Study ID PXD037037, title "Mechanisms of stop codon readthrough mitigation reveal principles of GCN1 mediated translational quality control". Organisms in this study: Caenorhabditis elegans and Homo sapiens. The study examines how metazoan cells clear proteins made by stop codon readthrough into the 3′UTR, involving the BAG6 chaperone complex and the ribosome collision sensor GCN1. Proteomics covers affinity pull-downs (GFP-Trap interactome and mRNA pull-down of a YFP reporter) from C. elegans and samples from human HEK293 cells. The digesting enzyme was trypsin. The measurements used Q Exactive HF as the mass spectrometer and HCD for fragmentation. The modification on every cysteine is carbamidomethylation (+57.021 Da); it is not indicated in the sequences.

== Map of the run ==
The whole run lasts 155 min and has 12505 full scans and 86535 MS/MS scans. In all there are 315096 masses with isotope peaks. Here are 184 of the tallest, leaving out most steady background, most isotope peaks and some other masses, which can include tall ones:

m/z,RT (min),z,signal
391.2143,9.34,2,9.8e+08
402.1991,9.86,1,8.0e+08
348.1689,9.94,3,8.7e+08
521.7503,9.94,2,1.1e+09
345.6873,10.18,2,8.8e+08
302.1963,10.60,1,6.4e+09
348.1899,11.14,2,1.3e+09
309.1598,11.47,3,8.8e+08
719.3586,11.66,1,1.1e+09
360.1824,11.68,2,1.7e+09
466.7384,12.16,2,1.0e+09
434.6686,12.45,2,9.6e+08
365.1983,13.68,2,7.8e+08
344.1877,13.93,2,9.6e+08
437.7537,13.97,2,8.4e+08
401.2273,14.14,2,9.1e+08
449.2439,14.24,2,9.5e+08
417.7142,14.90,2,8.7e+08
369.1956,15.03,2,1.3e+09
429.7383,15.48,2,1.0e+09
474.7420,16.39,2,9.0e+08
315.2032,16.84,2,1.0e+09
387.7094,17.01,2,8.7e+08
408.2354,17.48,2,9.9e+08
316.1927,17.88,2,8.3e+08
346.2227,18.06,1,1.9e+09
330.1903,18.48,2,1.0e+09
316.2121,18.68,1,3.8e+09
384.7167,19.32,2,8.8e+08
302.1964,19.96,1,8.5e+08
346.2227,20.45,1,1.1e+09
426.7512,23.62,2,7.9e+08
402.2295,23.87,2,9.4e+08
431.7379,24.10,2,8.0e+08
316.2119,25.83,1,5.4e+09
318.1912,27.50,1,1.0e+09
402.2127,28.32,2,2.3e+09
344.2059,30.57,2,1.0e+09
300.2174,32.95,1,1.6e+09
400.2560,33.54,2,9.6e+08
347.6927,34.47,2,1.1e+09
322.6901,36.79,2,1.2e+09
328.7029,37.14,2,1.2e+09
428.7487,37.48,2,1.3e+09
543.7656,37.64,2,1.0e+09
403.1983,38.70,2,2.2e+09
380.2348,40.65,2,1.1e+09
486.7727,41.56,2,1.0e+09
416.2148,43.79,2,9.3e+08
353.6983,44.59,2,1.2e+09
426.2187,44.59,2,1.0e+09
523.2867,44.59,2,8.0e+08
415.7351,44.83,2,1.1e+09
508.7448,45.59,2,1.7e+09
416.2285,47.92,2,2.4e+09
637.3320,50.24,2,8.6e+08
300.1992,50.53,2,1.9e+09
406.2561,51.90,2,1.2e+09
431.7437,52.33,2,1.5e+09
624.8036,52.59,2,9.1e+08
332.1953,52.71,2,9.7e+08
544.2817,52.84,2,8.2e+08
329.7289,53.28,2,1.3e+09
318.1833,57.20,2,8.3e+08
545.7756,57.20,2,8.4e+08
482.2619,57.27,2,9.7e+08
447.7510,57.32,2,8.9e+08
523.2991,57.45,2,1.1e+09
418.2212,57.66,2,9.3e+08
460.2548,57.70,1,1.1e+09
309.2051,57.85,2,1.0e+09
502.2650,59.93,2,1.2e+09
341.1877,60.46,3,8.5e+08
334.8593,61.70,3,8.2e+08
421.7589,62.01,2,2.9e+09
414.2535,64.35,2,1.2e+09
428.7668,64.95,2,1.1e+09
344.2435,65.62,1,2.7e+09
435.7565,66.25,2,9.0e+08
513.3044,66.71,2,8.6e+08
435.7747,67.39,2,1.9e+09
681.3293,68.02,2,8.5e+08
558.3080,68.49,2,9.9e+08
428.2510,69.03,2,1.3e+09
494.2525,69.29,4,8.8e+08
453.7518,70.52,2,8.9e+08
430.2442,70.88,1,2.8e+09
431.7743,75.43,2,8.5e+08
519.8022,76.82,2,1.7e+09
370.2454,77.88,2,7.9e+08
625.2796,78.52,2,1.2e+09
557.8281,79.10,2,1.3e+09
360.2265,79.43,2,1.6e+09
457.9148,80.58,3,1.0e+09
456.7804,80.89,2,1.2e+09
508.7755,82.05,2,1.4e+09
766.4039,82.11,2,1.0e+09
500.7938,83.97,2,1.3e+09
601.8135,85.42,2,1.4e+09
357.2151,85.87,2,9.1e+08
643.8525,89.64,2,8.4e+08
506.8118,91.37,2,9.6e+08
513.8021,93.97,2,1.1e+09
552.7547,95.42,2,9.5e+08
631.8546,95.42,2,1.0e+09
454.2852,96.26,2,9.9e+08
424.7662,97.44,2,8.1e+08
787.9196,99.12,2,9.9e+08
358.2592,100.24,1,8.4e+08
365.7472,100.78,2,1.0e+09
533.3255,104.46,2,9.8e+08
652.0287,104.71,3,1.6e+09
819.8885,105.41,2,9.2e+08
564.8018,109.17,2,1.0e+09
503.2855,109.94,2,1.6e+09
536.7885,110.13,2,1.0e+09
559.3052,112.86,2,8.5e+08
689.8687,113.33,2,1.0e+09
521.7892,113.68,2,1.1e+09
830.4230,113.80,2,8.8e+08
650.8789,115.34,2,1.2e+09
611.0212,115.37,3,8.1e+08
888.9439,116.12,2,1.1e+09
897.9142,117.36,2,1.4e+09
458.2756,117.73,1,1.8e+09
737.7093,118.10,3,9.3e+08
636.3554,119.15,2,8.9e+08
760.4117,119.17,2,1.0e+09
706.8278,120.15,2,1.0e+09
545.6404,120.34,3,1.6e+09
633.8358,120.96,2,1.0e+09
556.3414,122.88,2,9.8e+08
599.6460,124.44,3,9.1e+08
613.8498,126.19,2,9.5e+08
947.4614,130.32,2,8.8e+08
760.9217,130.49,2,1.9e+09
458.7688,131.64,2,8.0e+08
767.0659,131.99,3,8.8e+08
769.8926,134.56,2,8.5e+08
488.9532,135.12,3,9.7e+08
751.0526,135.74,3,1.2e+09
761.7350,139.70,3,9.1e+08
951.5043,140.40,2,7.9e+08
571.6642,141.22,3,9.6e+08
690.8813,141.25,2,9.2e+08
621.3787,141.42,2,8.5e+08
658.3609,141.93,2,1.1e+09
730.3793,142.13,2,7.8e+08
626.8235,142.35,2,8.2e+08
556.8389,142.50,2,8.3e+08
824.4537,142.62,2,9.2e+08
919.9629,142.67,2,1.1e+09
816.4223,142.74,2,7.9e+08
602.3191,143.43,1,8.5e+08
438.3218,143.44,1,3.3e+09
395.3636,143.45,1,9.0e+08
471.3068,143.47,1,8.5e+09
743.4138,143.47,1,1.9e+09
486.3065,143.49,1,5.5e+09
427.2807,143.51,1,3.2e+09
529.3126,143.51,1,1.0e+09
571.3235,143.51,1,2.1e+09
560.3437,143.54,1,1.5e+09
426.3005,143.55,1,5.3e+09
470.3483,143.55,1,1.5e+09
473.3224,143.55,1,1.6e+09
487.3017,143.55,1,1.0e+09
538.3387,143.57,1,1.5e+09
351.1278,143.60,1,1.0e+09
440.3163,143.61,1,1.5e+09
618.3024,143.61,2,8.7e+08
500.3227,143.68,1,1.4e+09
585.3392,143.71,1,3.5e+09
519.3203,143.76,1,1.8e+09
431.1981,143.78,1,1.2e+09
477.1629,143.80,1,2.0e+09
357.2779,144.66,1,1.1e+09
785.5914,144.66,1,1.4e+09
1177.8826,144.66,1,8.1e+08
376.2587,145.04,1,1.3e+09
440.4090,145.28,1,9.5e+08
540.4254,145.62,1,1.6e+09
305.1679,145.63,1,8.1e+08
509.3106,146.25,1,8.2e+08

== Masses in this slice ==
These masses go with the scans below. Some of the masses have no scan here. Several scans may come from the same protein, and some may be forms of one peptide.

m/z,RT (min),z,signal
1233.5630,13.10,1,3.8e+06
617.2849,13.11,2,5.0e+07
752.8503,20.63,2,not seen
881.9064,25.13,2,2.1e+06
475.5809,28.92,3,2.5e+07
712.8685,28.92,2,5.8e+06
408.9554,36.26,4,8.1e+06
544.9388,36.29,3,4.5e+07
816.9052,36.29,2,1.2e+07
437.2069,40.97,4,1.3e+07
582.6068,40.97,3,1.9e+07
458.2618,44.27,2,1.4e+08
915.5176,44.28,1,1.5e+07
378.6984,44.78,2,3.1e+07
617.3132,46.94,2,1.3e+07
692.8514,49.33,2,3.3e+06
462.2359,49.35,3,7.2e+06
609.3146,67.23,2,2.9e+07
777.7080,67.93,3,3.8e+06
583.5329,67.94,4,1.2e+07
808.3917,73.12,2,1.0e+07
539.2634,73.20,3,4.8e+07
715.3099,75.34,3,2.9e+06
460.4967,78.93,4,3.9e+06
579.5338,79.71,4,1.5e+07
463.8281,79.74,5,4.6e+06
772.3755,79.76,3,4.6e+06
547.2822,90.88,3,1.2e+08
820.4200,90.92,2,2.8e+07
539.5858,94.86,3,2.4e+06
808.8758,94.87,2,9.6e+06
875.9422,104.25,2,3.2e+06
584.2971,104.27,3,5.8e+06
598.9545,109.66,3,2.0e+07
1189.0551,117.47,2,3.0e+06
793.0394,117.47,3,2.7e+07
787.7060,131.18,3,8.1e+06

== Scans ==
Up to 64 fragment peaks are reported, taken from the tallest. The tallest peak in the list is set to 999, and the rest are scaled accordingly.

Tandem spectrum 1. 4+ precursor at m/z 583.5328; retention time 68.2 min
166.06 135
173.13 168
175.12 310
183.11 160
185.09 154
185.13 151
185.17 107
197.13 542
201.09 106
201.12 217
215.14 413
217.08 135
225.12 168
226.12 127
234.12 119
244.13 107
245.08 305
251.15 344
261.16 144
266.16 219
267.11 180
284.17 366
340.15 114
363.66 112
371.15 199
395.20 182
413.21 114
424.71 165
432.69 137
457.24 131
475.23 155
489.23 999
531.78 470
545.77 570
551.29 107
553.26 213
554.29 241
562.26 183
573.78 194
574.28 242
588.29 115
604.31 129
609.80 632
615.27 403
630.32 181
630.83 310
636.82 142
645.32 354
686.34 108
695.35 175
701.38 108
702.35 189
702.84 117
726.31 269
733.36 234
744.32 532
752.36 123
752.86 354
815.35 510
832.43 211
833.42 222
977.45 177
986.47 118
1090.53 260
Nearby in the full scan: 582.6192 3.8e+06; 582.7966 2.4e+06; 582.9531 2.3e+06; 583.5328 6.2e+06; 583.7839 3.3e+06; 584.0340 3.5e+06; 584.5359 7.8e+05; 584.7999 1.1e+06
Peptide candidates:
1) IHEAHLM(ox)EIQANLAESDEHK	99%
Source protein: Myosin-11 (nmy-1, Q20641)
Fragment matches: 489.23 b8(2+); 609.80 b10(2+); 545.77 b9(2+); 744.32 y6; 815.35 y7; 615.27 y5; 284.17 y2; 645.32 b11(2+); 251.15 b2; 245.08 internal-DE; 726.31 y6-H2O; 1090.53 b9; 733.36 y13-H2O(2+); 266.16 y2-H2O; 395.20 y3-H2O; 267.11 internal-HE; 977.45 b8; 424.71 b7(2+); 185.13 internal-LA; 217.08 internal-ES; 226.12 b4(2+); 588.29 b5; 413.21 y3; 363.66 y6-H2O(2+); 701.38 b6; 201.09 internal-EA

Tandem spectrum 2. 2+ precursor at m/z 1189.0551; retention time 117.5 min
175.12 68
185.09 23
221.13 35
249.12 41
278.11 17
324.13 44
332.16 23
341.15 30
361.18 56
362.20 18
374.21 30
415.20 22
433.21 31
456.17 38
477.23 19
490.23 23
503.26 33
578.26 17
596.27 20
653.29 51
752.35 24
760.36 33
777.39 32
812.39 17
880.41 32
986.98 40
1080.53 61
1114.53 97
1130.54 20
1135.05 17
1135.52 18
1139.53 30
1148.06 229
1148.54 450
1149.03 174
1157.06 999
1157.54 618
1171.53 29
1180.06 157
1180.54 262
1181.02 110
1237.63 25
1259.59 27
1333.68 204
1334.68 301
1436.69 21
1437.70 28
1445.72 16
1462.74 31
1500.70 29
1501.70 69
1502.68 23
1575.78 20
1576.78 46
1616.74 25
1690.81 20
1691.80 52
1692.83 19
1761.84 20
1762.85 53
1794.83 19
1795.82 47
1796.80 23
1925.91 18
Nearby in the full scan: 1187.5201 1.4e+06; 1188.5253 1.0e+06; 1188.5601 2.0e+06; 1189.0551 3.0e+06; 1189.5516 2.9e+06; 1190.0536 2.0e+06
Peptide candidates:
1) QM(ox)ETVRDLEEQLEQEEQAR	90%
Source protein: Myosin-11 (nmy-1, Q20641)
Fragment matches: 1157.06 precursor-CH4SO(2+); 1180.54 precursor-NH3(2+); 1180.06 precursor-H2O(2+); 1501.70 y12; 175.12 y1; 986.98 y16(2+); 503.26 y4; 760.36 y6; 374.21 y3; 341.15 b3-CH4SO; 1259.59 y10; 1616.74 y13; 1130.54 y9; 812.39 b7-CH4SO
Likely also present: TFTTYADNQPGVSIQVYEGER/2 at m/z 1188.06, with 249.12 b2; 361.18 y3; 490.23 y4; 653.29 y5; 752.35 y6; 880.41 y7; 1080.53 y9; 1333.68 y12; 1575.78 y14; 1690.81 y15; 1761.84 y16

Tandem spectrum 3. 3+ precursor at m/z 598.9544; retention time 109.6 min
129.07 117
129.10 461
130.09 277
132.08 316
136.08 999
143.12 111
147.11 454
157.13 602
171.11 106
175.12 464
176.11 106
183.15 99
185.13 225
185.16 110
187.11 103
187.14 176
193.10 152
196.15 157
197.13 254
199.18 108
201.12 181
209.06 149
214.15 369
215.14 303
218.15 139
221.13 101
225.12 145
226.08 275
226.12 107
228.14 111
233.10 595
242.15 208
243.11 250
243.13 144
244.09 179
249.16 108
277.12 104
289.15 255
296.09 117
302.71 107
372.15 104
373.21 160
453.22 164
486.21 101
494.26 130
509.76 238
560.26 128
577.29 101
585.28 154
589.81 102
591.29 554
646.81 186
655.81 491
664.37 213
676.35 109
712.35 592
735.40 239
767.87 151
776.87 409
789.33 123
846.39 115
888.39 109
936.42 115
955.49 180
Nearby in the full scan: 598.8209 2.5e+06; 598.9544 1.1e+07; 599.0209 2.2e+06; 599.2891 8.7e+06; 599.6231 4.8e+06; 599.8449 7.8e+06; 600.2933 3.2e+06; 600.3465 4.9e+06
Peptide candidates:
1) NQELEYIVNDMRDR	99%
Source protein: Myosin-11 (nmy-1, Q20641)
Fragment matches: 136.08 immonium Y; 712.35 y11(2+); 591.29 y9(2+); 655.81 y10(2+); 175.12 y1; 776.87 y12(2+); 226.08 b2-NH3; 289.15 y4(2+); 243.11 b2; 509.76 y8(2+); 646.81 y10-H2O(2+); 453.22 y7(2+); 767.87 y12-H2O(2+); 560.26 y4-NH3; 789.33 y6-NH3; 888.39 y7-NH3; 372.15 b3; 577.29 y4

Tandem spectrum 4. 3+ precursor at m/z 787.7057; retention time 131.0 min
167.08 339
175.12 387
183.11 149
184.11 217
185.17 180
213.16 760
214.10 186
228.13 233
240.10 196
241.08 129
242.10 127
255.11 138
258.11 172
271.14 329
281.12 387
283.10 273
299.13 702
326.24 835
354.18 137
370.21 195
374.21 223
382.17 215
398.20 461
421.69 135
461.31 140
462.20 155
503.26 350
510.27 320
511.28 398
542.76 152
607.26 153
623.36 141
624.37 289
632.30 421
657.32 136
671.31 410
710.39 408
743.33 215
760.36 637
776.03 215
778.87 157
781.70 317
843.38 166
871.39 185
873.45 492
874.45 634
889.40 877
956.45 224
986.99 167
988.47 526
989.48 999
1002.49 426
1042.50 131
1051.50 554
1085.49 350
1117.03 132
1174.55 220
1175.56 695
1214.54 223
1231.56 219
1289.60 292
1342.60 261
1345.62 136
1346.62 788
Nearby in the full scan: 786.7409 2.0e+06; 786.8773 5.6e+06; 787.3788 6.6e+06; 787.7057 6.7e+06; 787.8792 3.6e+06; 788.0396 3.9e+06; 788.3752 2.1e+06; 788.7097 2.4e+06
Compared with scan 2, this peptide measures about 16.00 Da lighter. Shared peaks include scan 2's y1, y3, y4, y6 and y16(2+).
Peptide candidates:
1) QMETVRDLEEQLEQEEQAR	99%
Source protein: Myosin-11 (nmy-1, Q20641)
Fragment matches: 889.40 y7; 760.36 y6; 1051.50 y17(2+); 1002.49 y8; 632.30 y5; 671.31 b11-H2O(2+); 175.12 y1; 503.26 y4; 1085.49 b9-NH3; 781.70 precursor-H2O(3+); 1342.60 b11-NH3; 956.45 b8-NH3; 374.21 y3; 1214.54 b10-NH3; 1231.56 b10; 743.33 y6-NH3; 871.39 y7-H2O; 986.99 y16(2+); 542.76 b9-H2O(2+); 421.69 b7-H2O(2+); 1117.03 y18(2+); 1042.50 y17-H2O(2+); 242.10 b2-H2O

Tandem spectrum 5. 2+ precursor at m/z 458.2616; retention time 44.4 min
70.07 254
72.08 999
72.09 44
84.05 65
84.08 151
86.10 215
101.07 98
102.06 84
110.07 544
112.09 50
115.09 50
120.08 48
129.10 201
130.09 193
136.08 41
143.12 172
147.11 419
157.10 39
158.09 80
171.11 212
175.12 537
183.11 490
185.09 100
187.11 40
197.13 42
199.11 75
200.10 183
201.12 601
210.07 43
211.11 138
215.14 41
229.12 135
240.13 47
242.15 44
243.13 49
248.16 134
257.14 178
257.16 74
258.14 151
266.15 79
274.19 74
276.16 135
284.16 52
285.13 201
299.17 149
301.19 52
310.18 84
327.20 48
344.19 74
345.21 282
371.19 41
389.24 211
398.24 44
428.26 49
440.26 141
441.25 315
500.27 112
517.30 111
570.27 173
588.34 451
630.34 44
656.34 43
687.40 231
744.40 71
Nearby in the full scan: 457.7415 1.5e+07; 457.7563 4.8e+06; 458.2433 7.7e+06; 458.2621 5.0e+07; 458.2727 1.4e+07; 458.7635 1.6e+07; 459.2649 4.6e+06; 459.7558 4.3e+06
Peptide candidates:
1) EVVAQLEK	98%
Source protein: Myosin-11 (nmy-1, Q20641)
Fragment matches: 72.08 immonium V; 201.12 a2; 588.34 y5; 147.11 y1; 687.40 y6; 86.10 immonium L/I; 171.11 internal-VA; 389.24 y3; 129.10 y1-H2O; 130.09 y1-NH3; 200.10 internal-AQ; 143.12 internal-VA-CO; 84.08 immonium K-NH3; 258.14 y2-H2O; 299.17 internal-VAQ; 211.11 b2-H2O; 229.12 b2; 276.16 y2; 500.27 y4-NH3; 517.30 y4; 101.07 immonium Q; 310.18 b3-H2O; 102.06 a1; 84.05 immonium E-H2O; 243.13 internal-LE; 242.15 internal-QL; 398.24 internal-VVAQ; 215.14 internal-LE-CO; 371.19 internal-QLE

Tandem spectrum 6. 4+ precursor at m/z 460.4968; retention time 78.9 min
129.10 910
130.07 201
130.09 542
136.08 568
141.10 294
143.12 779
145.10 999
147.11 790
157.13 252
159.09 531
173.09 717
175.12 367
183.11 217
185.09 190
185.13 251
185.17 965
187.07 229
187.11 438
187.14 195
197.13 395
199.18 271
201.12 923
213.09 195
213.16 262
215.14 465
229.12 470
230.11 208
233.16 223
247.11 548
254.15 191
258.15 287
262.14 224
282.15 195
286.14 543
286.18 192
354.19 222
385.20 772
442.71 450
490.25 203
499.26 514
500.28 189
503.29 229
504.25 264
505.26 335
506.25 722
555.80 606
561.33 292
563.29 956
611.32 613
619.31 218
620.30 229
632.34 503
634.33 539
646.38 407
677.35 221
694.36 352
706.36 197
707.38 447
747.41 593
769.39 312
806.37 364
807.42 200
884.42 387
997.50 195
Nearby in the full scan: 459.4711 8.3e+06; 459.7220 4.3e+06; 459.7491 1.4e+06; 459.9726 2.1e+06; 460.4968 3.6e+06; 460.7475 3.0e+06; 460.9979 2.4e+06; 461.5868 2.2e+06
Peptide candidates:
1) VEGLTTQLLDHEERAK	99%
Source protein: Myosin-11 (nmy-1, Q20641)
Fragment matches: 201.12 a2; 129.10 y1-H2O; 147.11 y1; 385.20 y6(2+); 611.32 y10-NH3(2+); 555.80 y9(2+); 286.14 b3; 130.09 y1-NH3; 499.26 y8(2+); 632.34 y5; 229.12 b2; 442.71 y7(2+); 884.42 y7; 769.39 y6; 258.15 a3; 503.29 y4; 490.25 y8-H2O(2+); 997.50 y8; 500.28 b5

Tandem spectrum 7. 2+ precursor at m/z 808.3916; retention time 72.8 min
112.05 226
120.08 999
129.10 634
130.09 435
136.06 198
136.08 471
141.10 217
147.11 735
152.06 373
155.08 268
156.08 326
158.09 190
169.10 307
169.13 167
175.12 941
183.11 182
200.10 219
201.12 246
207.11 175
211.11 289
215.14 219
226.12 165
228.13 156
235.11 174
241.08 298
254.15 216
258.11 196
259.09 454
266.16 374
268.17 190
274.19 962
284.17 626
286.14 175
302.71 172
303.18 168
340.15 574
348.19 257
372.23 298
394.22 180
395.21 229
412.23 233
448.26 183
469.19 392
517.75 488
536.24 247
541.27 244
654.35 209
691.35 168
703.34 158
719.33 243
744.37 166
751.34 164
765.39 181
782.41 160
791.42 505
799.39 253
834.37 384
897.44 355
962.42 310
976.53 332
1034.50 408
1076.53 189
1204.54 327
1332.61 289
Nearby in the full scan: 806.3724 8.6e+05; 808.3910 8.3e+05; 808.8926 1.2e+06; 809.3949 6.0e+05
Peptide candidates:
1) (pyro)-QVEELHDQIEQHK	99%
Source protein: Myosin-11 (nmy-1, Q20641)
Fragment matches: 147.11 y1; 129.10 y1-H2O; 284.17 y2; 340.15 b3; 517.75 y8(2+); 130.09 y1-NH3; 1034.50 y8; 469.19 b4; 834.37 b7; 266.16 y2-H2O; 897.44 y7; 1204.54 b10; 962.42 b8; 211.11 b2; 1332.61 b11; 799.39 precursor-H2O(2+); 541.27 y4; 719.33 b6; 412.23 y3; 395.21 y3-NH3; 654.35 y5; 183.11 a2; 765.39 y6-NH3; 394.22 y3-H2O; 744.37 y12-NH3(2+); 782.41 y6; 703.34 y11(2+)

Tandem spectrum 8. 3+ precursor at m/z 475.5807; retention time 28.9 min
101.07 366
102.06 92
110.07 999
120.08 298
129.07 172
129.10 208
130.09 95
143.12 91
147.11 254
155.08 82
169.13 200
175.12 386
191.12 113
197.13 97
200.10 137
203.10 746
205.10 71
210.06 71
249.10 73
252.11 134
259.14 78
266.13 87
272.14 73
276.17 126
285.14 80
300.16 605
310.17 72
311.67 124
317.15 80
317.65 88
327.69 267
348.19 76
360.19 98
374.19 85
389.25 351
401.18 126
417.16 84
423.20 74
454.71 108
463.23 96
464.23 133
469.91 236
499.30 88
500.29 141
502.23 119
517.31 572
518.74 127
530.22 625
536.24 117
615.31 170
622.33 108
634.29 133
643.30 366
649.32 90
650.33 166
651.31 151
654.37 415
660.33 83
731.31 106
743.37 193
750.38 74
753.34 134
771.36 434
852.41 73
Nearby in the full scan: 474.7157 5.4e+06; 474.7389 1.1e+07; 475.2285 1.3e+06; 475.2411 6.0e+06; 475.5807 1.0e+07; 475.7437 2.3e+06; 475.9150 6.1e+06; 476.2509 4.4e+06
Peptide candidates:
1) RDEELQHQLTR	99%
Source protein: Myosin-11 (nmy-1, Q20641)
Fragment matches: 110.07 immonium H; 530.22 b4; 517.31 y4; 771.36 b6; 654.37 y5; 175.12 y1; 643.30 b5; 101.07 immonium Q; 389.25 y3; 327.69 y5(2+); 469.91 precursor-NH3(3+); 743.37 a6; 615.31 a5; 500.29 y4-NH3; 518.74 b8(2+); 276.17 y2; 401.18 b3; 502.23 a4; 454.71 b7(2+); 102.06 immonium E; 499.30 y4-H2O; 266.13 internal-QH; 259.14 y2-NH3; 272.14 b2

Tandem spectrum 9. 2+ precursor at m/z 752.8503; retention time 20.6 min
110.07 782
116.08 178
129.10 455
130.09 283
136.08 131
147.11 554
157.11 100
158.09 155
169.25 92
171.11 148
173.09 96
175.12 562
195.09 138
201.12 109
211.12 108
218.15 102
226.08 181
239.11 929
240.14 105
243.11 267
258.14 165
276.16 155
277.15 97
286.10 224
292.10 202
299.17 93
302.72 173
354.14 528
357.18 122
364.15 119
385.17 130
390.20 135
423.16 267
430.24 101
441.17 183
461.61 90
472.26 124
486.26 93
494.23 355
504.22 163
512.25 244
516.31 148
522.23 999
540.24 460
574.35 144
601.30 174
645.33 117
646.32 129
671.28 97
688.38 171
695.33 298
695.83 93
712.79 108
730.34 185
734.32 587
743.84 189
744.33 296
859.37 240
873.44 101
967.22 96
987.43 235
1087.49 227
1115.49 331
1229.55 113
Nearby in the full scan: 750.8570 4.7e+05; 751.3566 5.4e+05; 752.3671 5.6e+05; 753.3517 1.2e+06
Peptide candidates:
1) DRLSEEEQQNEK	99%
Source protein: Myosin-11 (nmy-1, Q20641)
Fragment matches: 147.11 y1; 129.10 y1-H2O; 1115.49 b9; 695.33 y11(2+); 744.33 precursor-NH3(2+); 130.09 y1-NH3; 859.37 b7; 987.43 b8; 743.84 precursor-H2O(2+); 730.34 b6; 601.30 b5; 258.14 y2-H2O; 276.16 y2; 390.20 y3; 646.32 y5; 472.26 b4; 1229.55 b10; 671.28 b11-NH3(2+)

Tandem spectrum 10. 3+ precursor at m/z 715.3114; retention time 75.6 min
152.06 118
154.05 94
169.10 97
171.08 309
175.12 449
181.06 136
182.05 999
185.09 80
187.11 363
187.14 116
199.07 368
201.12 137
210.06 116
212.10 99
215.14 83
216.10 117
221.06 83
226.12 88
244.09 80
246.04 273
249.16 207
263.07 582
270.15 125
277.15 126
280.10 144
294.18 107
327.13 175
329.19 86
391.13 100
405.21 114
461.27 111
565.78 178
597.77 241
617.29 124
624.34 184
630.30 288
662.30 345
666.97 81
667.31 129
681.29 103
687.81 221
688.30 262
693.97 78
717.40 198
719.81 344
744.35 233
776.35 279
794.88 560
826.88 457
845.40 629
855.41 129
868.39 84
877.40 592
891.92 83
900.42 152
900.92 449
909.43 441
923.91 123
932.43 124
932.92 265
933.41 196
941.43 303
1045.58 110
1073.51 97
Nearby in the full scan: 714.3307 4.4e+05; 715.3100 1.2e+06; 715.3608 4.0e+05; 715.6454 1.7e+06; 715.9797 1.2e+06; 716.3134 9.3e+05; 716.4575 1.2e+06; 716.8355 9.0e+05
Peptide candidates:
1) DM(ox)QTTIDELREDM(ox)ETER	99%
Source protein: Myosin-11 (nmy-1, Q20641)
Fragment matches: 845.40 y14-CH4SO(2+); 877.40 y14(2+); 263.07 b2; 794.88 y13-CH4SO(2+); 826.88 y13(2+); 175.12 y1; 909.43 y15-CH4SO(2+); 199.07 b2-CH4SO; 662.30 y10(2+); 719.81 y11(2+); 941.43 y15(2+); 630.30 y10-CH4SO(2+); 776.35 y12(2+); 932.92 y15-NH3(2+); 688.30 b6-H2O; 597.77 y9(2+); 744.35 y12-CH4SO(2+); 687.81 y11-CH4SO(2+); 565.78 y9-CH4SO(2+); 327.13 b3-CH4SO; 617.29 y5-CH4SO; 932.43 y15-H2O(2+); 405.21 y3; 681.29 y5; 391.13 b3; 868.39 y14-H2O(2+)

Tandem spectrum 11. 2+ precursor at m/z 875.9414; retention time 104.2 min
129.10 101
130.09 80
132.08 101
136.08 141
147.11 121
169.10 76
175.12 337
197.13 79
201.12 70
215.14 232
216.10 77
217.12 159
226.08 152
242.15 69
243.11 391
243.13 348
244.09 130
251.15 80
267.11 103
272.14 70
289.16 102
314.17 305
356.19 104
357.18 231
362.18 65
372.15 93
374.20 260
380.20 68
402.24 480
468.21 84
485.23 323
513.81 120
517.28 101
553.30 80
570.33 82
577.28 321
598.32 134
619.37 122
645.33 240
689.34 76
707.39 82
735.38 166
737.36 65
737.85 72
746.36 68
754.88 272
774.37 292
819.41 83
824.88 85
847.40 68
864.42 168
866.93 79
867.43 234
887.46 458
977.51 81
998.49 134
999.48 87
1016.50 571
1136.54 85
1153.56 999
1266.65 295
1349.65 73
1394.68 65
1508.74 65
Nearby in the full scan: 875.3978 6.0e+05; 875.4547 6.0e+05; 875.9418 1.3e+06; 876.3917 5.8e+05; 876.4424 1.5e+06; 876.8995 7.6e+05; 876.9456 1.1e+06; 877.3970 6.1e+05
Peptide candidates:
1) LENQLHELEQDLNR	99%
Source protein: Myosin-11 (nmy-1, Q20641)
Fragment matches: 1153.56 y9; 1016.50 y8; 402.24 y3; 887.46 y7; 243.11 internal-NQ; 243.13 b2; 175.12 y1; 485.23 b4; 577.28 y9(2+); 1266.65 y10; 774.37 y6; 754.88 y12(2+); 645.33 y5; 867.43 precursor-NH3(2+); 215.14 a2; 357.18 b3; 864.42 b7; 735.38 b6; 598.32 b5; 998.49 y8-H2O; 356.19 internal-NQL; 267.11 internal-HE; 289.16 y2; 517.28 y4; 372.15 internal-ENQ; 999.48 y8-NH3; 1136.54 y9-NH3; 468.21 b4-NH3; 819.41 y13(2+); 707.39 a6; 570.33 a5; 977.51 b8; 251.15 internal-LH; 866.93 precursor-H2O(2+); 689.34 y11-NH3(2+); 1349.65 b11; 272.14 y2-NH3; 242.15 internal-QL; 847.40 b7-NH3; 380.20 internal-LHE; 746.36 y12-NH3(2+); 1394.68 y11; 362.18 internal-LHE-H2O; 1508.74 y12

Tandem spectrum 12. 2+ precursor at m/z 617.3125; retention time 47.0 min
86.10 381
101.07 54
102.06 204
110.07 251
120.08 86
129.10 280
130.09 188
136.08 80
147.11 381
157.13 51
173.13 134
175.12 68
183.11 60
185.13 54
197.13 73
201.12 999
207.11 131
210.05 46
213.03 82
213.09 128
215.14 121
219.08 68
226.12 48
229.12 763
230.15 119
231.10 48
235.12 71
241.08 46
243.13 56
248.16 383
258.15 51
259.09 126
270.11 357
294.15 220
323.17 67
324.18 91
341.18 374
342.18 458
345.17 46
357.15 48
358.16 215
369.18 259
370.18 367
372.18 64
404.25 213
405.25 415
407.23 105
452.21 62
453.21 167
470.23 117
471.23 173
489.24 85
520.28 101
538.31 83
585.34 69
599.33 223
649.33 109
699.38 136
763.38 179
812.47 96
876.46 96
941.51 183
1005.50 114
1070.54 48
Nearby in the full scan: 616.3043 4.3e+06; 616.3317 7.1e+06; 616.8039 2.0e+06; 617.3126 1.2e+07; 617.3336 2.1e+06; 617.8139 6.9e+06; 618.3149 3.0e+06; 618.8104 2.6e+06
Peptide candidates:
1) VEELNNQLM(ox)K	99%
Source protein: Myosin-11 (nmy-1, Q20641)
Fragment matches: 201.12 a2; 229.12 b2; 147.11 y1; 86.10 immonium L/I; 129.10 y1-H2O; 294.15 y2; 358.16 b3; 102.06 immonium E; 130.09 y1-NH3; 941.51 y8-CH4SO; 763.38 y6; 699.38 y6-CH4SO; 230.15 y2-CH4SO; 1005.50 y8; 649.33 y5; 407.23 y3; 876.46 y7; 585.34 y5-CH4SO; 372.18 internal-EEL; 101.07 immonium Q; 1070.54 y9-CH4SO

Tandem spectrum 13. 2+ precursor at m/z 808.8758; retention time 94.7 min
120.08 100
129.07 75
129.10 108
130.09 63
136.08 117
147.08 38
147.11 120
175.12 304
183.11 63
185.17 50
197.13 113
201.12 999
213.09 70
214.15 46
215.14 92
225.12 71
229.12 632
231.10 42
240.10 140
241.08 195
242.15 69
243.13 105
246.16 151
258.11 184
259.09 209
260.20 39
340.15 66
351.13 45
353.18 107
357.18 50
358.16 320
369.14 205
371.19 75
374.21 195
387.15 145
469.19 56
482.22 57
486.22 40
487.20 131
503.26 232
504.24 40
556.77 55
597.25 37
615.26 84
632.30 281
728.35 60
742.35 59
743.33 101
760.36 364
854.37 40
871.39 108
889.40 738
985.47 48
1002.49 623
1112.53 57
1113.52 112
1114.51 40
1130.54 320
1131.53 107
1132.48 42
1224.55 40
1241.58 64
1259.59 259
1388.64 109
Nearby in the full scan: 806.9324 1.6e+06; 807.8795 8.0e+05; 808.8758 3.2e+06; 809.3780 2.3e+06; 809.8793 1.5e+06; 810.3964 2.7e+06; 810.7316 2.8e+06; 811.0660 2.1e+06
Against scan 4, this peptide measures about 744.36 Da lighter. Shared peaks include scan 4's y1, y3, y4, y5, y6, y7 and y8. Moved by the same mass: that scan's b10 to 487.20 (b4 here).
Peptide candidates:
1) DLEEQLEQEEQAR	99%
Source protein: Myosin-11 (nmy-1, Q20641)
Fragment matches: 201.12 a2; 889.40 y7; 229.12 b2; 1002.49 y8; 760.36 y6; 358.16 b3; 1130.54 y9; 175.12 y1; 632.30 y5; 1259.59 y10; 503.26 y4; 259.09 internal-EE; 369.14 internal-EEQ-H2O; 374.21 y3; 241.08 internal-EE-H2O; 258.11 internal-EQ; 246.16 y2; 387.15 internal-EEQ; 240.10 internal-EQ-H2O; 487.20 b4; 1113.52 y9-NH3; 1388.64 y11; 871.39 y7-H2O; 353.18 internal-EQL-H2O; 243.13 internal-LE; 743.33 y6-NH3; 215.14 internal-LE-CO; 615.26 b5; 371.19 internal-EQL; 225.12 internal-LE-H2O; 242.15 internal-QL; 340.15 b3-H2O; 1241.58 y10-H2O; 728.35 b6; 742.35 y6-H2O; 1112.53 y9-H2O; 556.77 y9-H2O(2+); 214.15 internal-QL-CO; 231.10 internal-EE-CO; 597.25 b5-H2O

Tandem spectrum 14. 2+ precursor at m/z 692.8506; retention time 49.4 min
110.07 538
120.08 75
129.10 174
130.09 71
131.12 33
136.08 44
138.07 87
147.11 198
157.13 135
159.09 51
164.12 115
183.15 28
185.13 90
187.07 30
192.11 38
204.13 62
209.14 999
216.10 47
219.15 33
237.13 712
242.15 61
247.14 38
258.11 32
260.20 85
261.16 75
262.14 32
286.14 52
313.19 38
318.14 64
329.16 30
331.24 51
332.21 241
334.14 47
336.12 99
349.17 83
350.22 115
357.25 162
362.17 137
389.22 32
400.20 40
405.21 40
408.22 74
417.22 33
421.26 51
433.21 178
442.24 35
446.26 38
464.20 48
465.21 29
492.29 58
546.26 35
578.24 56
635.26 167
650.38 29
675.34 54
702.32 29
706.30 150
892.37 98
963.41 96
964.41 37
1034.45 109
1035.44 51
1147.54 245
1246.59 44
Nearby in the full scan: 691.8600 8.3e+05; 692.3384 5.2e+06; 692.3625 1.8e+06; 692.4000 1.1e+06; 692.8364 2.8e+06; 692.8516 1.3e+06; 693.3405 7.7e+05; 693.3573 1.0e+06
Peptide candidates:
1) AIEQIQHTMEGK	90%
Source protein: Myosin-11 (nmy-1, Q20641)
Fragment matches: 110.07 immonium H; 147.11 y1; 129.10 y1-H2O; 157.13 a2; 185.13 b2; 130.09 y1-NH3; 204.13 y2; 702.32 y6

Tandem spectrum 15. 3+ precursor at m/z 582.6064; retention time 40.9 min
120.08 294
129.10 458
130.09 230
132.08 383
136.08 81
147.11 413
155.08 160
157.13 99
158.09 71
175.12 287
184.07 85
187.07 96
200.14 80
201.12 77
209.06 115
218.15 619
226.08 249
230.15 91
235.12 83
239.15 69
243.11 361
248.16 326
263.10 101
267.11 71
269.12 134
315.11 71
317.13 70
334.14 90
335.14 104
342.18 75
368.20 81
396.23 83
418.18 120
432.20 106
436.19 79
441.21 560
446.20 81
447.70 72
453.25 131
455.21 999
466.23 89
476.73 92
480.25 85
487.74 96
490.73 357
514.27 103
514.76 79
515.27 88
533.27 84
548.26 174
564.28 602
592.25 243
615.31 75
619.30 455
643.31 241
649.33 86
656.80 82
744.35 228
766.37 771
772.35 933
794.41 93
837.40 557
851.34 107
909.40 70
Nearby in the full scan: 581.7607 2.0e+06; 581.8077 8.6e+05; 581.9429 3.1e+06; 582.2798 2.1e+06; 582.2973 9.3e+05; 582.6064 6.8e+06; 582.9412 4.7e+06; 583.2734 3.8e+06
Peptide candidates:
1) VREEEEHAFANMQR	99%
Source protein: Myosin-11 (nmy-1, Q20641)
Fragment matches: 455.21 b7(2+); 772.35 b6; 766.37 y6; 837.40 y7; 619.30 y5; 490.73 b8(2+); 120.08 b2-NH3(2+); 175.12 y1; 643.31 b5; 744.35 a6; 548.26 y4; 487.74 y8(2+); 656.80 b11(2+); 446.20 b7-H2O(2+); 615.31 a5; 267.11 internal-EH; 158.09 y1-NH3; 909.40 b7; 239.15 b2-NH3

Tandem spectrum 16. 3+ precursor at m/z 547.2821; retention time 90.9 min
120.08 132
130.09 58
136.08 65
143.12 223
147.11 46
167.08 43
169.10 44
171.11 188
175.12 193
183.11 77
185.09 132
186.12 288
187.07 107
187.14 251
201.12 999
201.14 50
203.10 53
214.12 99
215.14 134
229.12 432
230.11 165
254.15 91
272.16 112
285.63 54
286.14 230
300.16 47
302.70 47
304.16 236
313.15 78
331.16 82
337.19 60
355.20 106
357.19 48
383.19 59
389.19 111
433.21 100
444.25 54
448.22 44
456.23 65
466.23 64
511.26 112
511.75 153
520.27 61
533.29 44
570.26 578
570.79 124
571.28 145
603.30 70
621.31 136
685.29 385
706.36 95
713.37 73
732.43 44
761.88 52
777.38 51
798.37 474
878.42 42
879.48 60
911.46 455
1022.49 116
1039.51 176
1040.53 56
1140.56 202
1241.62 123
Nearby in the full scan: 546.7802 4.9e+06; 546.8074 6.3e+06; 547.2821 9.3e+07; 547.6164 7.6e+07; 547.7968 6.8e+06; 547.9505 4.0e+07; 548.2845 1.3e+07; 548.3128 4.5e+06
Compared with scan 6, this peptide measures about 199.13 Da lighter. The peaks in common include scan 6's b2 and b3. Shifted by that mass, divided by the ion's charge: scan 6's y4 to 304.16 (y2 here), y5 to 433.21 (y3 here), y6 to 570.26 (y4 here), y6(2+) to 285.63 (y4(2+) here), y7 to 685.29 (y5 here).
Peptide candidates:
1) VEGLTTQLLDHEER	99%
Source protein: Myosin-11 (nmy-1, Q20641)
Fragment matches: 201.12 a2; 570.26 y4; 798.37 y6; 911.46 y7; 229.12 b2; 685.29 y5; 187.14 internal-LT-CO; 304.16 y2; 286.14 b3; 143.12 internal-GL-CO; 1140.56 y9; 175.12 y1; 171.11 internal-GL; 1039.51 y8; 230.11 internal-TQ; 511.75 y8-NH3(2+); 571.28 y9(2+)+i; 621.31 y10(2+); 215.14 internal-LT; 185.09 internal-TT-H2O; 570.79 y9(2+); 1022.49 y8-NH3; 272.16 internal-GLT; 511.26 y8-H2O(2+); 187.07 internal-EG; 433.21 y3; 706.36 y12(2+); 254.15 internal-GLT-H2O; 331.16 internal-TTQ; 313.15 internal-TTQ-H2O; 456.23 y7(2+); 520.27 y8(2+); 444.25 internal-LTTQ; 285.63 y4(2+); 203.10 internal-TT; 761.88 y13-H2O(2+); 300.16 internal-EGL

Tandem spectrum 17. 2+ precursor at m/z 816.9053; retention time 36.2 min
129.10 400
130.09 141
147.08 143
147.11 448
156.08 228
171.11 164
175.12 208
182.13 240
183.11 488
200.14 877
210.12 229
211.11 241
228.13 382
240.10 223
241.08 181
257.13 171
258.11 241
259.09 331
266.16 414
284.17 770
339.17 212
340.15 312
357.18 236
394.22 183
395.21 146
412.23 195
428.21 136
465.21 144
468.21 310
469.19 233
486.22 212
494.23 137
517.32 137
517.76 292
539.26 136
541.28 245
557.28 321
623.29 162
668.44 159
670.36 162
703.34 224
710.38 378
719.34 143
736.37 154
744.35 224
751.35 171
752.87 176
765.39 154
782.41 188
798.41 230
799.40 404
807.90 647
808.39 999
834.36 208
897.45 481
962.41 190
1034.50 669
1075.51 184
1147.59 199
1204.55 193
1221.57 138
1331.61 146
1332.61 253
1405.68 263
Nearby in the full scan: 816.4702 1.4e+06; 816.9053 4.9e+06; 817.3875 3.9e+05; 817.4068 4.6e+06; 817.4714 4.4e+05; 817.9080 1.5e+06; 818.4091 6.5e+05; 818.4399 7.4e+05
Against scan 7, the neutral mass is about 17.03 Da heavier. Recurring here: scan 7's y2, y3, y4, y6, y7, y8, y8(2+) and y11(2+). Moved by the same mass: that scan's b2 to 228.13, b3 to 357.18, b4 to 486.22, b6 to 736.37, b10 to 1221.57.
Peptide candidates:
1) QVEELHDQIEQHK	99%
Source protein: Myosin-11 (nmy-1, Q20641)
Fragment matches: 808.39 precursor-NH3(2+); 200.14 a2; 284.17 y2; 1034.50 y8; 807.90 precursor-H2O(2+); 897.45 y7; 147.11 y1; 266.16 y2-H2O; 129.10 y1-H2O; 228.13 b2; 259.09 internal-EE; 340.15 b3-NH3; 468.21 b4-H2O; 517.76 y8(2+); 1405.68 y11; 1332.61 b11-NH3; 541.28 y4; 211.11 b2-NH3; 357.18 b3; 469.19 b4-NH3; 210.12 b2-H2O; 703.34 y11(2+); 744.35 y12-NH3(2+); 339.17 b3-H2O; 486.22 b4; 834.36 b7-NH3; 1147.59 y9; 412.23 y3; 1204.55 b10-NH3; 962.41 b8-NH3; 782.41 y6; 1075.51 b9-NH3; 394.22 y3-H2O; 241.08 internal-EE-H2O; 752.87 y12(2+); 765.39 y6-NH3; 736.37 b6; 395.21 y3-NH3; 1331.61 b11-H2O; 719.34 b6-NH3; 130.09 y1-NH3; 1221.57 b10; 494.23 internal-LHDQ

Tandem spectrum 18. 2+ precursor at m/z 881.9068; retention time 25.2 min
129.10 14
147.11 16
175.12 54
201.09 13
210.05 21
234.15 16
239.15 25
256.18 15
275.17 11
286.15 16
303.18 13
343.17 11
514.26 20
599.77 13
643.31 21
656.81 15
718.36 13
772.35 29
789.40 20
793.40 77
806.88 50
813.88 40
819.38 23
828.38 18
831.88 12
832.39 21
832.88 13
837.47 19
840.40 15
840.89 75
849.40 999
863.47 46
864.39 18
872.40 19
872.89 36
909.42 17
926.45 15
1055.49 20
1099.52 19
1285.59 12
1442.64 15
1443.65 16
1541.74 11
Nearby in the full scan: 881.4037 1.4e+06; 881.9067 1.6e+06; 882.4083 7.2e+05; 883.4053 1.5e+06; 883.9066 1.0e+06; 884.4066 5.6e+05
Peptide candidates:
1) VREEEEHAFANM(ox)QR selected as M+1	90%
Source protein: Myosin-11 (nmy-1, Q20641)
Fragment matches: 849.40 precursor-CH4SO(2+); 175.12 y1; 872.89 precursor-NH3(2+); 772.35 b6; 239.15 b2-NH3; 643.31 b5; 789.40 y7-CH4SO; 514.26 b4; 872.40 precursor-H2O(2+); 909.42 b7; 286.15 y2-NH3; 256.18 b2; 656.81 b11(2+); 303.18 y2; 599.77 b10(2+)

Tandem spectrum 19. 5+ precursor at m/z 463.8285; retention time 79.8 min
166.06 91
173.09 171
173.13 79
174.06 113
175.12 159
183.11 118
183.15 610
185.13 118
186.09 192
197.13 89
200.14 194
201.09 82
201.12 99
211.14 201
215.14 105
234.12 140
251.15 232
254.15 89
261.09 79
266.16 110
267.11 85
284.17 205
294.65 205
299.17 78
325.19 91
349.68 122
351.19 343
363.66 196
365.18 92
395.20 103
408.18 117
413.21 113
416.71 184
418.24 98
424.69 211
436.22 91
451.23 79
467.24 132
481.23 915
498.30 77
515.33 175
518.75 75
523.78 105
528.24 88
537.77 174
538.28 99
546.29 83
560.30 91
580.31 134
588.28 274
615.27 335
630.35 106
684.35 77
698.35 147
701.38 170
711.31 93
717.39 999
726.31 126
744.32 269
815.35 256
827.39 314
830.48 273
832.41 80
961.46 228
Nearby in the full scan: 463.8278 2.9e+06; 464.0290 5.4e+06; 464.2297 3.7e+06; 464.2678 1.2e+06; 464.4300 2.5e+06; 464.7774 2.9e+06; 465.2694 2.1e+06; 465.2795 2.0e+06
Relative to scan 1, this peptide measures about 16.00 Da lighter. Recurring here: scan 1's b2, b5, y2, y3, y5, y6 and y7. Shifted by that mass, divided by the ion's charge: that scan's b7(2+) to 416.71, b8 to 961.46, b8(2+) to 481.23, b9(2+) to 537.77.
Peptide candidates:
1) IHEAHLMEIQANLAESDEHK	99%
Source protein: Myosin-11 (nmy-1, Q20641)
Fragment matches: 481.23 b8(2+); 351.19 b6(2+); 615.27 y5; 588.28 b5; 744.32 y6; 815.35 y7; 251.15 b2; 961.46 b8; 284.17 y2; 294.65 b5(2+); 363.66 y6-H2O(2+); 186.09 internal-AN; 416.71 b7(2+); 537.77 b9(2+); 173.09 internal-EA-CO; 726.31 y6-H2O; 185.13 internal-LA; 408.18 y7(2+); 413.21 y3; 266.16 y2-H2O; 395.20 y3-H2O; 560.30 a5; 528.24 y4; 267.11 internal-HE; 201.09 internal-EA; 832.41 b7; 261.09 internal-ME; 451.23 b4; 299.17 internal-ANL

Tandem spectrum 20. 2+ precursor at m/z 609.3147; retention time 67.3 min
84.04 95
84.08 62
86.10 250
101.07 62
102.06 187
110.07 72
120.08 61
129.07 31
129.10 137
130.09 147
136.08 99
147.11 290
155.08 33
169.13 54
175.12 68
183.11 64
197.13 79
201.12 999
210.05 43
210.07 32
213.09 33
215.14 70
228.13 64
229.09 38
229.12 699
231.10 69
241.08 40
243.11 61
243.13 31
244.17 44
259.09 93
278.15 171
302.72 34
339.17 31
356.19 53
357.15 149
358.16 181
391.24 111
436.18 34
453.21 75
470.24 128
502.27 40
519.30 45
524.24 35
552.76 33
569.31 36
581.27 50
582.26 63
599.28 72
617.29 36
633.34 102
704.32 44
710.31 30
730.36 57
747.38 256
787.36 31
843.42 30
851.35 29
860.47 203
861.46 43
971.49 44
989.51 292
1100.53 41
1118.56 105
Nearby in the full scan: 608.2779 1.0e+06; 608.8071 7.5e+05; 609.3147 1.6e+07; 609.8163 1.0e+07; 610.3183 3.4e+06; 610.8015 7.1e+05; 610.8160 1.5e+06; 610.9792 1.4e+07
Compared with scan 12, the neutral mass is about 16.00 Da lighter. Recurring here: that scan's b2, b3 and y1. Moved by the same mass: that scan's y2 to 278.15, y3 to 391.24, y5 to 633.34, y6 to 747.38, y7 to 860.47.
Peptide candidates:
1) VEELNNQLMK	99%
Source protein: Myosin-11 (nmy-1, Q20641)
Fragment matches: 201.12 a2; 229.12 b2; 989.51 y8; 147.11 y1; 747.38 y6; 86.10 immonium L/I; 860.47 y7; 102.06 immonium E; 358.16 b3; 278.15 y2; 357.15 internal-NNQ; 130.09 y1-NH3; 129.10 y1-H2O; 470.24 internal-LNNQ; 391.24 y3; 1118.56 y9; 633.34 y5; 84.04 immonium E-H2O; 259.09 internal-EE; 215.14 internal-EL-CO; 231.10 internal-EE-CO; 228.13 internal-LN; 101.07 immonium Q; 84.08 immonium K-NH3; 243.11 internal-NQ; 730.36 y6-NH3; 356.19 internal-NQL; 519.30 y4; 971.49 y8-H2O; 1100.53 y9-H2O; 241.08 internal-EE-H2O; 502.27 y4-NH3; 229.09 internal-NN; 243.13 internal-EL

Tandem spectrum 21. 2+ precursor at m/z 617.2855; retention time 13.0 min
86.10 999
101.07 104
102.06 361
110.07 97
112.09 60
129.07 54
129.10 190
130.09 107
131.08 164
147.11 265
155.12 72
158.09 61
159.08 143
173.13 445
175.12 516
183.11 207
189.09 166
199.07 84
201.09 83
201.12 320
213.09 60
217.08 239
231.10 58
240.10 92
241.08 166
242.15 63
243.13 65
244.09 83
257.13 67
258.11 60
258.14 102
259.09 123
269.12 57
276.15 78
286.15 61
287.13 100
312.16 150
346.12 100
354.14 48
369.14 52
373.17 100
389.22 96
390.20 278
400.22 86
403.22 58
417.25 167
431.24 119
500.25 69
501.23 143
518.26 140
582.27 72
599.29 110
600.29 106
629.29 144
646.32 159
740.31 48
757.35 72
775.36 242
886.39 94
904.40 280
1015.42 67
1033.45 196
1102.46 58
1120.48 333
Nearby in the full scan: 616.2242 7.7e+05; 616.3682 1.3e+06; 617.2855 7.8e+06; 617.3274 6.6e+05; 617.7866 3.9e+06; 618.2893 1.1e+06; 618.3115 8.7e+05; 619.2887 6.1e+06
Compared with scan 9, the neutral mass is about 271.13 Da lighter. Shared peaks include scan 9's y1, y2, y3 and y5. Moved by the same mass: that scan's b4 to 201.12 (b2 here).
Peptide candidates:
1) LSEEEQQNEK	99%
Source protein: Myosin-11 (nmy-1, Q20641)
Fragment matches: 86.10 immonium L/I; 173.13 a2; 102.06 immonium E; 1120.48 y9; 201.12 b2; 904.40 y7; 390.20 y3; 147.11 y1; 775.36 y6; 217.08 internal-SE; 183.11 b2-H2O; 1033.45 y8; 129.10 y1-H2O; 241.08 internal-EE-H2O; 189.09 internal-SE-CO; 646.32 y5; 312.16 b3-H2O; 629.29 y5-NH3; 501.23 y4-NH3; 518.26 y4; 259.09 internal-EE; 130.09 y1-NH3; 101.07 immonium Q; 258.14 y2-H2O; 373.17 y3-NH3; 346.12 internal-SEE; 886.39 y7-H2O; 240.10 internal-EQ-H2O; 199.07 internal-SE-H2O; 244.09 internal-NE; 276.15 y2; 757.35 y6-H2O; 500.25 y4-H2O; 257.13 internal-QQ; 258.11 internal-EQ; 1102.46 y9-H2O; 231.10 internal-EE-CO

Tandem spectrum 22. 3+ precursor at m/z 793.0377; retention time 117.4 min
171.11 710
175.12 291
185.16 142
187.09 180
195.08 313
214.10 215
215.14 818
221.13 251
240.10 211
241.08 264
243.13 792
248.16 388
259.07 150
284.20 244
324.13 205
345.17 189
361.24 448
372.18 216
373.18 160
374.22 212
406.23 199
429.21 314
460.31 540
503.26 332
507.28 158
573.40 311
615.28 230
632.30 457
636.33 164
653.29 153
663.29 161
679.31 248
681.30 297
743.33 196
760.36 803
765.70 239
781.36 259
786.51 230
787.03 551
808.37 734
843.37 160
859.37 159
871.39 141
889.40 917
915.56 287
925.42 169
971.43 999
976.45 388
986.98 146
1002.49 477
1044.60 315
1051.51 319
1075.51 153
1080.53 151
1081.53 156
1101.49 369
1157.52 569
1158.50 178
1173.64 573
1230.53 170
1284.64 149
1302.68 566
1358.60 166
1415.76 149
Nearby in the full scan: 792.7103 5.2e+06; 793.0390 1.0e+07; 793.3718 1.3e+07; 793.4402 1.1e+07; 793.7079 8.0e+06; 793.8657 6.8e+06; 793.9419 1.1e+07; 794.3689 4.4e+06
Same neutral mass as scan 2, at another charge and at about the same time. Recurring here: that scan's y1, y3, y4, y6 and y16(2+).
Peptide candidates:
1) QM(ox)ETVRDLEEQLEQEEQAR	99%
Source protein: Myosin-11 (nmy-1, Q20641)
Fragment matches: 889.40 y7; 760.36 y6; 787.03 precursor-H2O(3+); 1002.49 y8; 632.30 y5; 1101.49 b9-NH3; 503.26 y4; 1051.51 y17(2+); 175.12 y1; 679.31 b11-H2O(2+); 615.28 y5-NH3; 372.18 b6-H2O(2+); 374.22 y3; 743.33 y6-NH3; 1230.53 b10-NH3; 1358.60 b11-NH3; 859.37 b7-NH3; 259.07 b2-NH3; 986.98 y16(2+); 871.39 y7-H2O
Likely also present: ELWWYGDETSATK/2 at m/z 793.36, with 243.13 b2; 248.16 y2; 406.23 y4; 429.21 b3; 507.28 y5; 808.37 y8; 971.43 y9; 1157.52 y10

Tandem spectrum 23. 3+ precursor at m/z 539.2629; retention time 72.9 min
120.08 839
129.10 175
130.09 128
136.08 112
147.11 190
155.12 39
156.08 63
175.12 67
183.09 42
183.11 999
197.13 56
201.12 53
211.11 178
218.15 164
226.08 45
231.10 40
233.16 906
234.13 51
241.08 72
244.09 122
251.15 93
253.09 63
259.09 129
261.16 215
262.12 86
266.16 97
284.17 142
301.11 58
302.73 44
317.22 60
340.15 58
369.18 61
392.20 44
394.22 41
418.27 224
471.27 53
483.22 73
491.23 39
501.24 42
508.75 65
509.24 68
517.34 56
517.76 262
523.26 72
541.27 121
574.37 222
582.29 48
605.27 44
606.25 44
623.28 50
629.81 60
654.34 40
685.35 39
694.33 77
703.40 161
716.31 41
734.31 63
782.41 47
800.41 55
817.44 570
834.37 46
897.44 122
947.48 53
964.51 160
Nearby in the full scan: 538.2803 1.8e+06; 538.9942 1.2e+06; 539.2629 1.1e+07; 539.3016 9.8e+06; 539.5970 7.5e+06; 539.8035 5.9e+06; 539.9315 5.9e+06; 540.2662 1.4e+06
Same neutral mass as scan 7, at another charge and at about the same time. Shared peaks include scan 7's b2, b3, b7, y1, y2, y4, y7 and y8(2+).
Peptide candidates:
1) (pyro)-QVEELHDQIEQHK	99%
Source protein: Myosin-11 (nmy-1, Q20641)
Fragment matches: 183.11 a2; 517.76 y8(2+); 147.11 y1; 211.11 b2; 129.10 y1-H2O; 284.17 y2; 130.09 y1-NH3; 897.44 y7; 541.27 y4; 266.16 y2-H2O; 694.33 y11-H2O(2+); 523.26 y4-H2O; 509.24 y8-NH3(2+); 508.75 y8-H2O(2+); 629.81 y10-H2O(2+); 340.15 b3; 834.37 b7; 394.22 y3-H2O

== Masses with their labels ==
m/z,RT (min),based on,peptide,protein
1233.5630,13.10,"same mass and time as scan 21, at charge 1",LSEEEQQNEK,nmy-1
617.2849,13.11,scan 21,LSEEEQQNEK,nmy-1
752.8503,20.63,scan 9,DRLSEEEQQNEK,nmy-1
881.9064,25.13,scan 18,VREEEEHAFANM(ox)QR selected as M+1,nmy-1
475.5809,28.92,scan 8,RDEELQHQLTR,nmy-1
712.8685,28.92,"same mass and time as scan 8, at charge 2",RDEELQHQLTR,nmy-1
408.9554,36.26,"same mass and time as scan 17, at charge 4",QVEELHDQIEQHK,nmy-1
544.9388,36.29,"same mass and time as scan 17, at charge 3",QVEELHDQIEQHK,nmy-1
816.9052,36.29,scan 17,QVEELHDQIEQHK,nmy-1
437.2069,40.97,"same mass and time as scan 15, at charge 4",VREEEEHAFANMQR,nmy-1
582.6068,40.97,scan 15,VREEEEHAFANMQR,nmy-1
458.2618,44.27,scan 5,EVVAQLEK,nmy-1
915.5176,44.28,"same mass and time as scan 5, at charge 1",EVVAQLEK,nmy-1
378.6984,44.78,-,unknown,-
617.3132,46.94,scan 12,VEELNNQLM(ox)K,nmy-1
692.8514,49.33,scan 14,AIEQIQHTMEGK,nmy-1
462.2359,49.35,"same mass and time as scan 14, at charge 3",AIEQIQHTMEGK,nmy-1
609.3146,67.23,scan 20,VEELNNQLMK,nmy-1
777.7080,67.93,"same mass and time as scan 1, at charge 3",IHEAHLM(ox)EIQANLAESDEHK,nmy-1
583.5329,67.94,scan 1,IHEAHLM(ox)EIQANLAESDEHK,nmy-1
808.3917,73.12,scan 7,(pyro)-QVEELHDQIEQHK,nmy-1
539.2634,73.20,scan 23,(pyro)-QVEELHDQIEQHK,nmy-1
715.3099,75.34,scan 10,DM(ox)QTTIDELREDM(ox)ETER,nmy-1
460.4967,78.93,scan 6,VEGLTTQLLDHEERAK,nmy-1
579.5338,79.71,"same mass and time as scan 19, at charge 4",IHEAHLMEIQANLAESDEHK,nmy-1
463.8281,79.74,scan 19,IHEAHLMEIQANLAESDEHK,nmy-1
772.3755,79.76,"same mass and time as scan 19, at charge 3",IHEAHLMEIQANLAESDEHK,nmy-1
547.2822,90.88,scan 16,VEGLTTQLLDHEER,nmy-1
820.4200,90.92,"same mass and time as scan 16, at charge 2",VEGLTTQLLDHEER,nmy-1
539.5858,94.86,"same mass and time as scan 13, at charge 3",DLEEQLEQEEQAR,nmy-1
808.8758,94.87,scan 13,DLEEQLEQEEQAR,nmy-1
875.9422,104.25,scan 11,LENQLHELEQDLNR,nmy-1
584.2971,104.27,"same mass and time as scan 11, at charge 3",LENQLHELEQDLNR,nmy-1
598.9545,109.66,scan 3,NQELEYIVNDMRDR,nmy-1
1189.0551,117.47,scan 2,QM(ox)ETVRDLEEQLEQEEQAR,nmy-1
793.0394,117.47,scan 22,QM(ox)ETVRDLEEQLEQEEQAR,nmy-1
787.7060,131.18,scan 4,QMETVRDLEEQLEQEEQAR,nmy-1

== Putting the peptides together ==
- Scans 1, 2, 3, 4, 5, 6, 7, 8, 9, 10, 11, 12, 13, 14, 15, 16, 17, 18, 19, 20, 21, 22 and 23: 16 peptides of Myosin-11 (nmy-1, Q20641). These scans cover residues 916-939, 947-965, 1007-1022, 1031-1044, 1077-1097, 1114-1130, 1142-1149, 1181-1192, 1203-1215, 1255-1274 and 1294-1307 of its 1963 residues.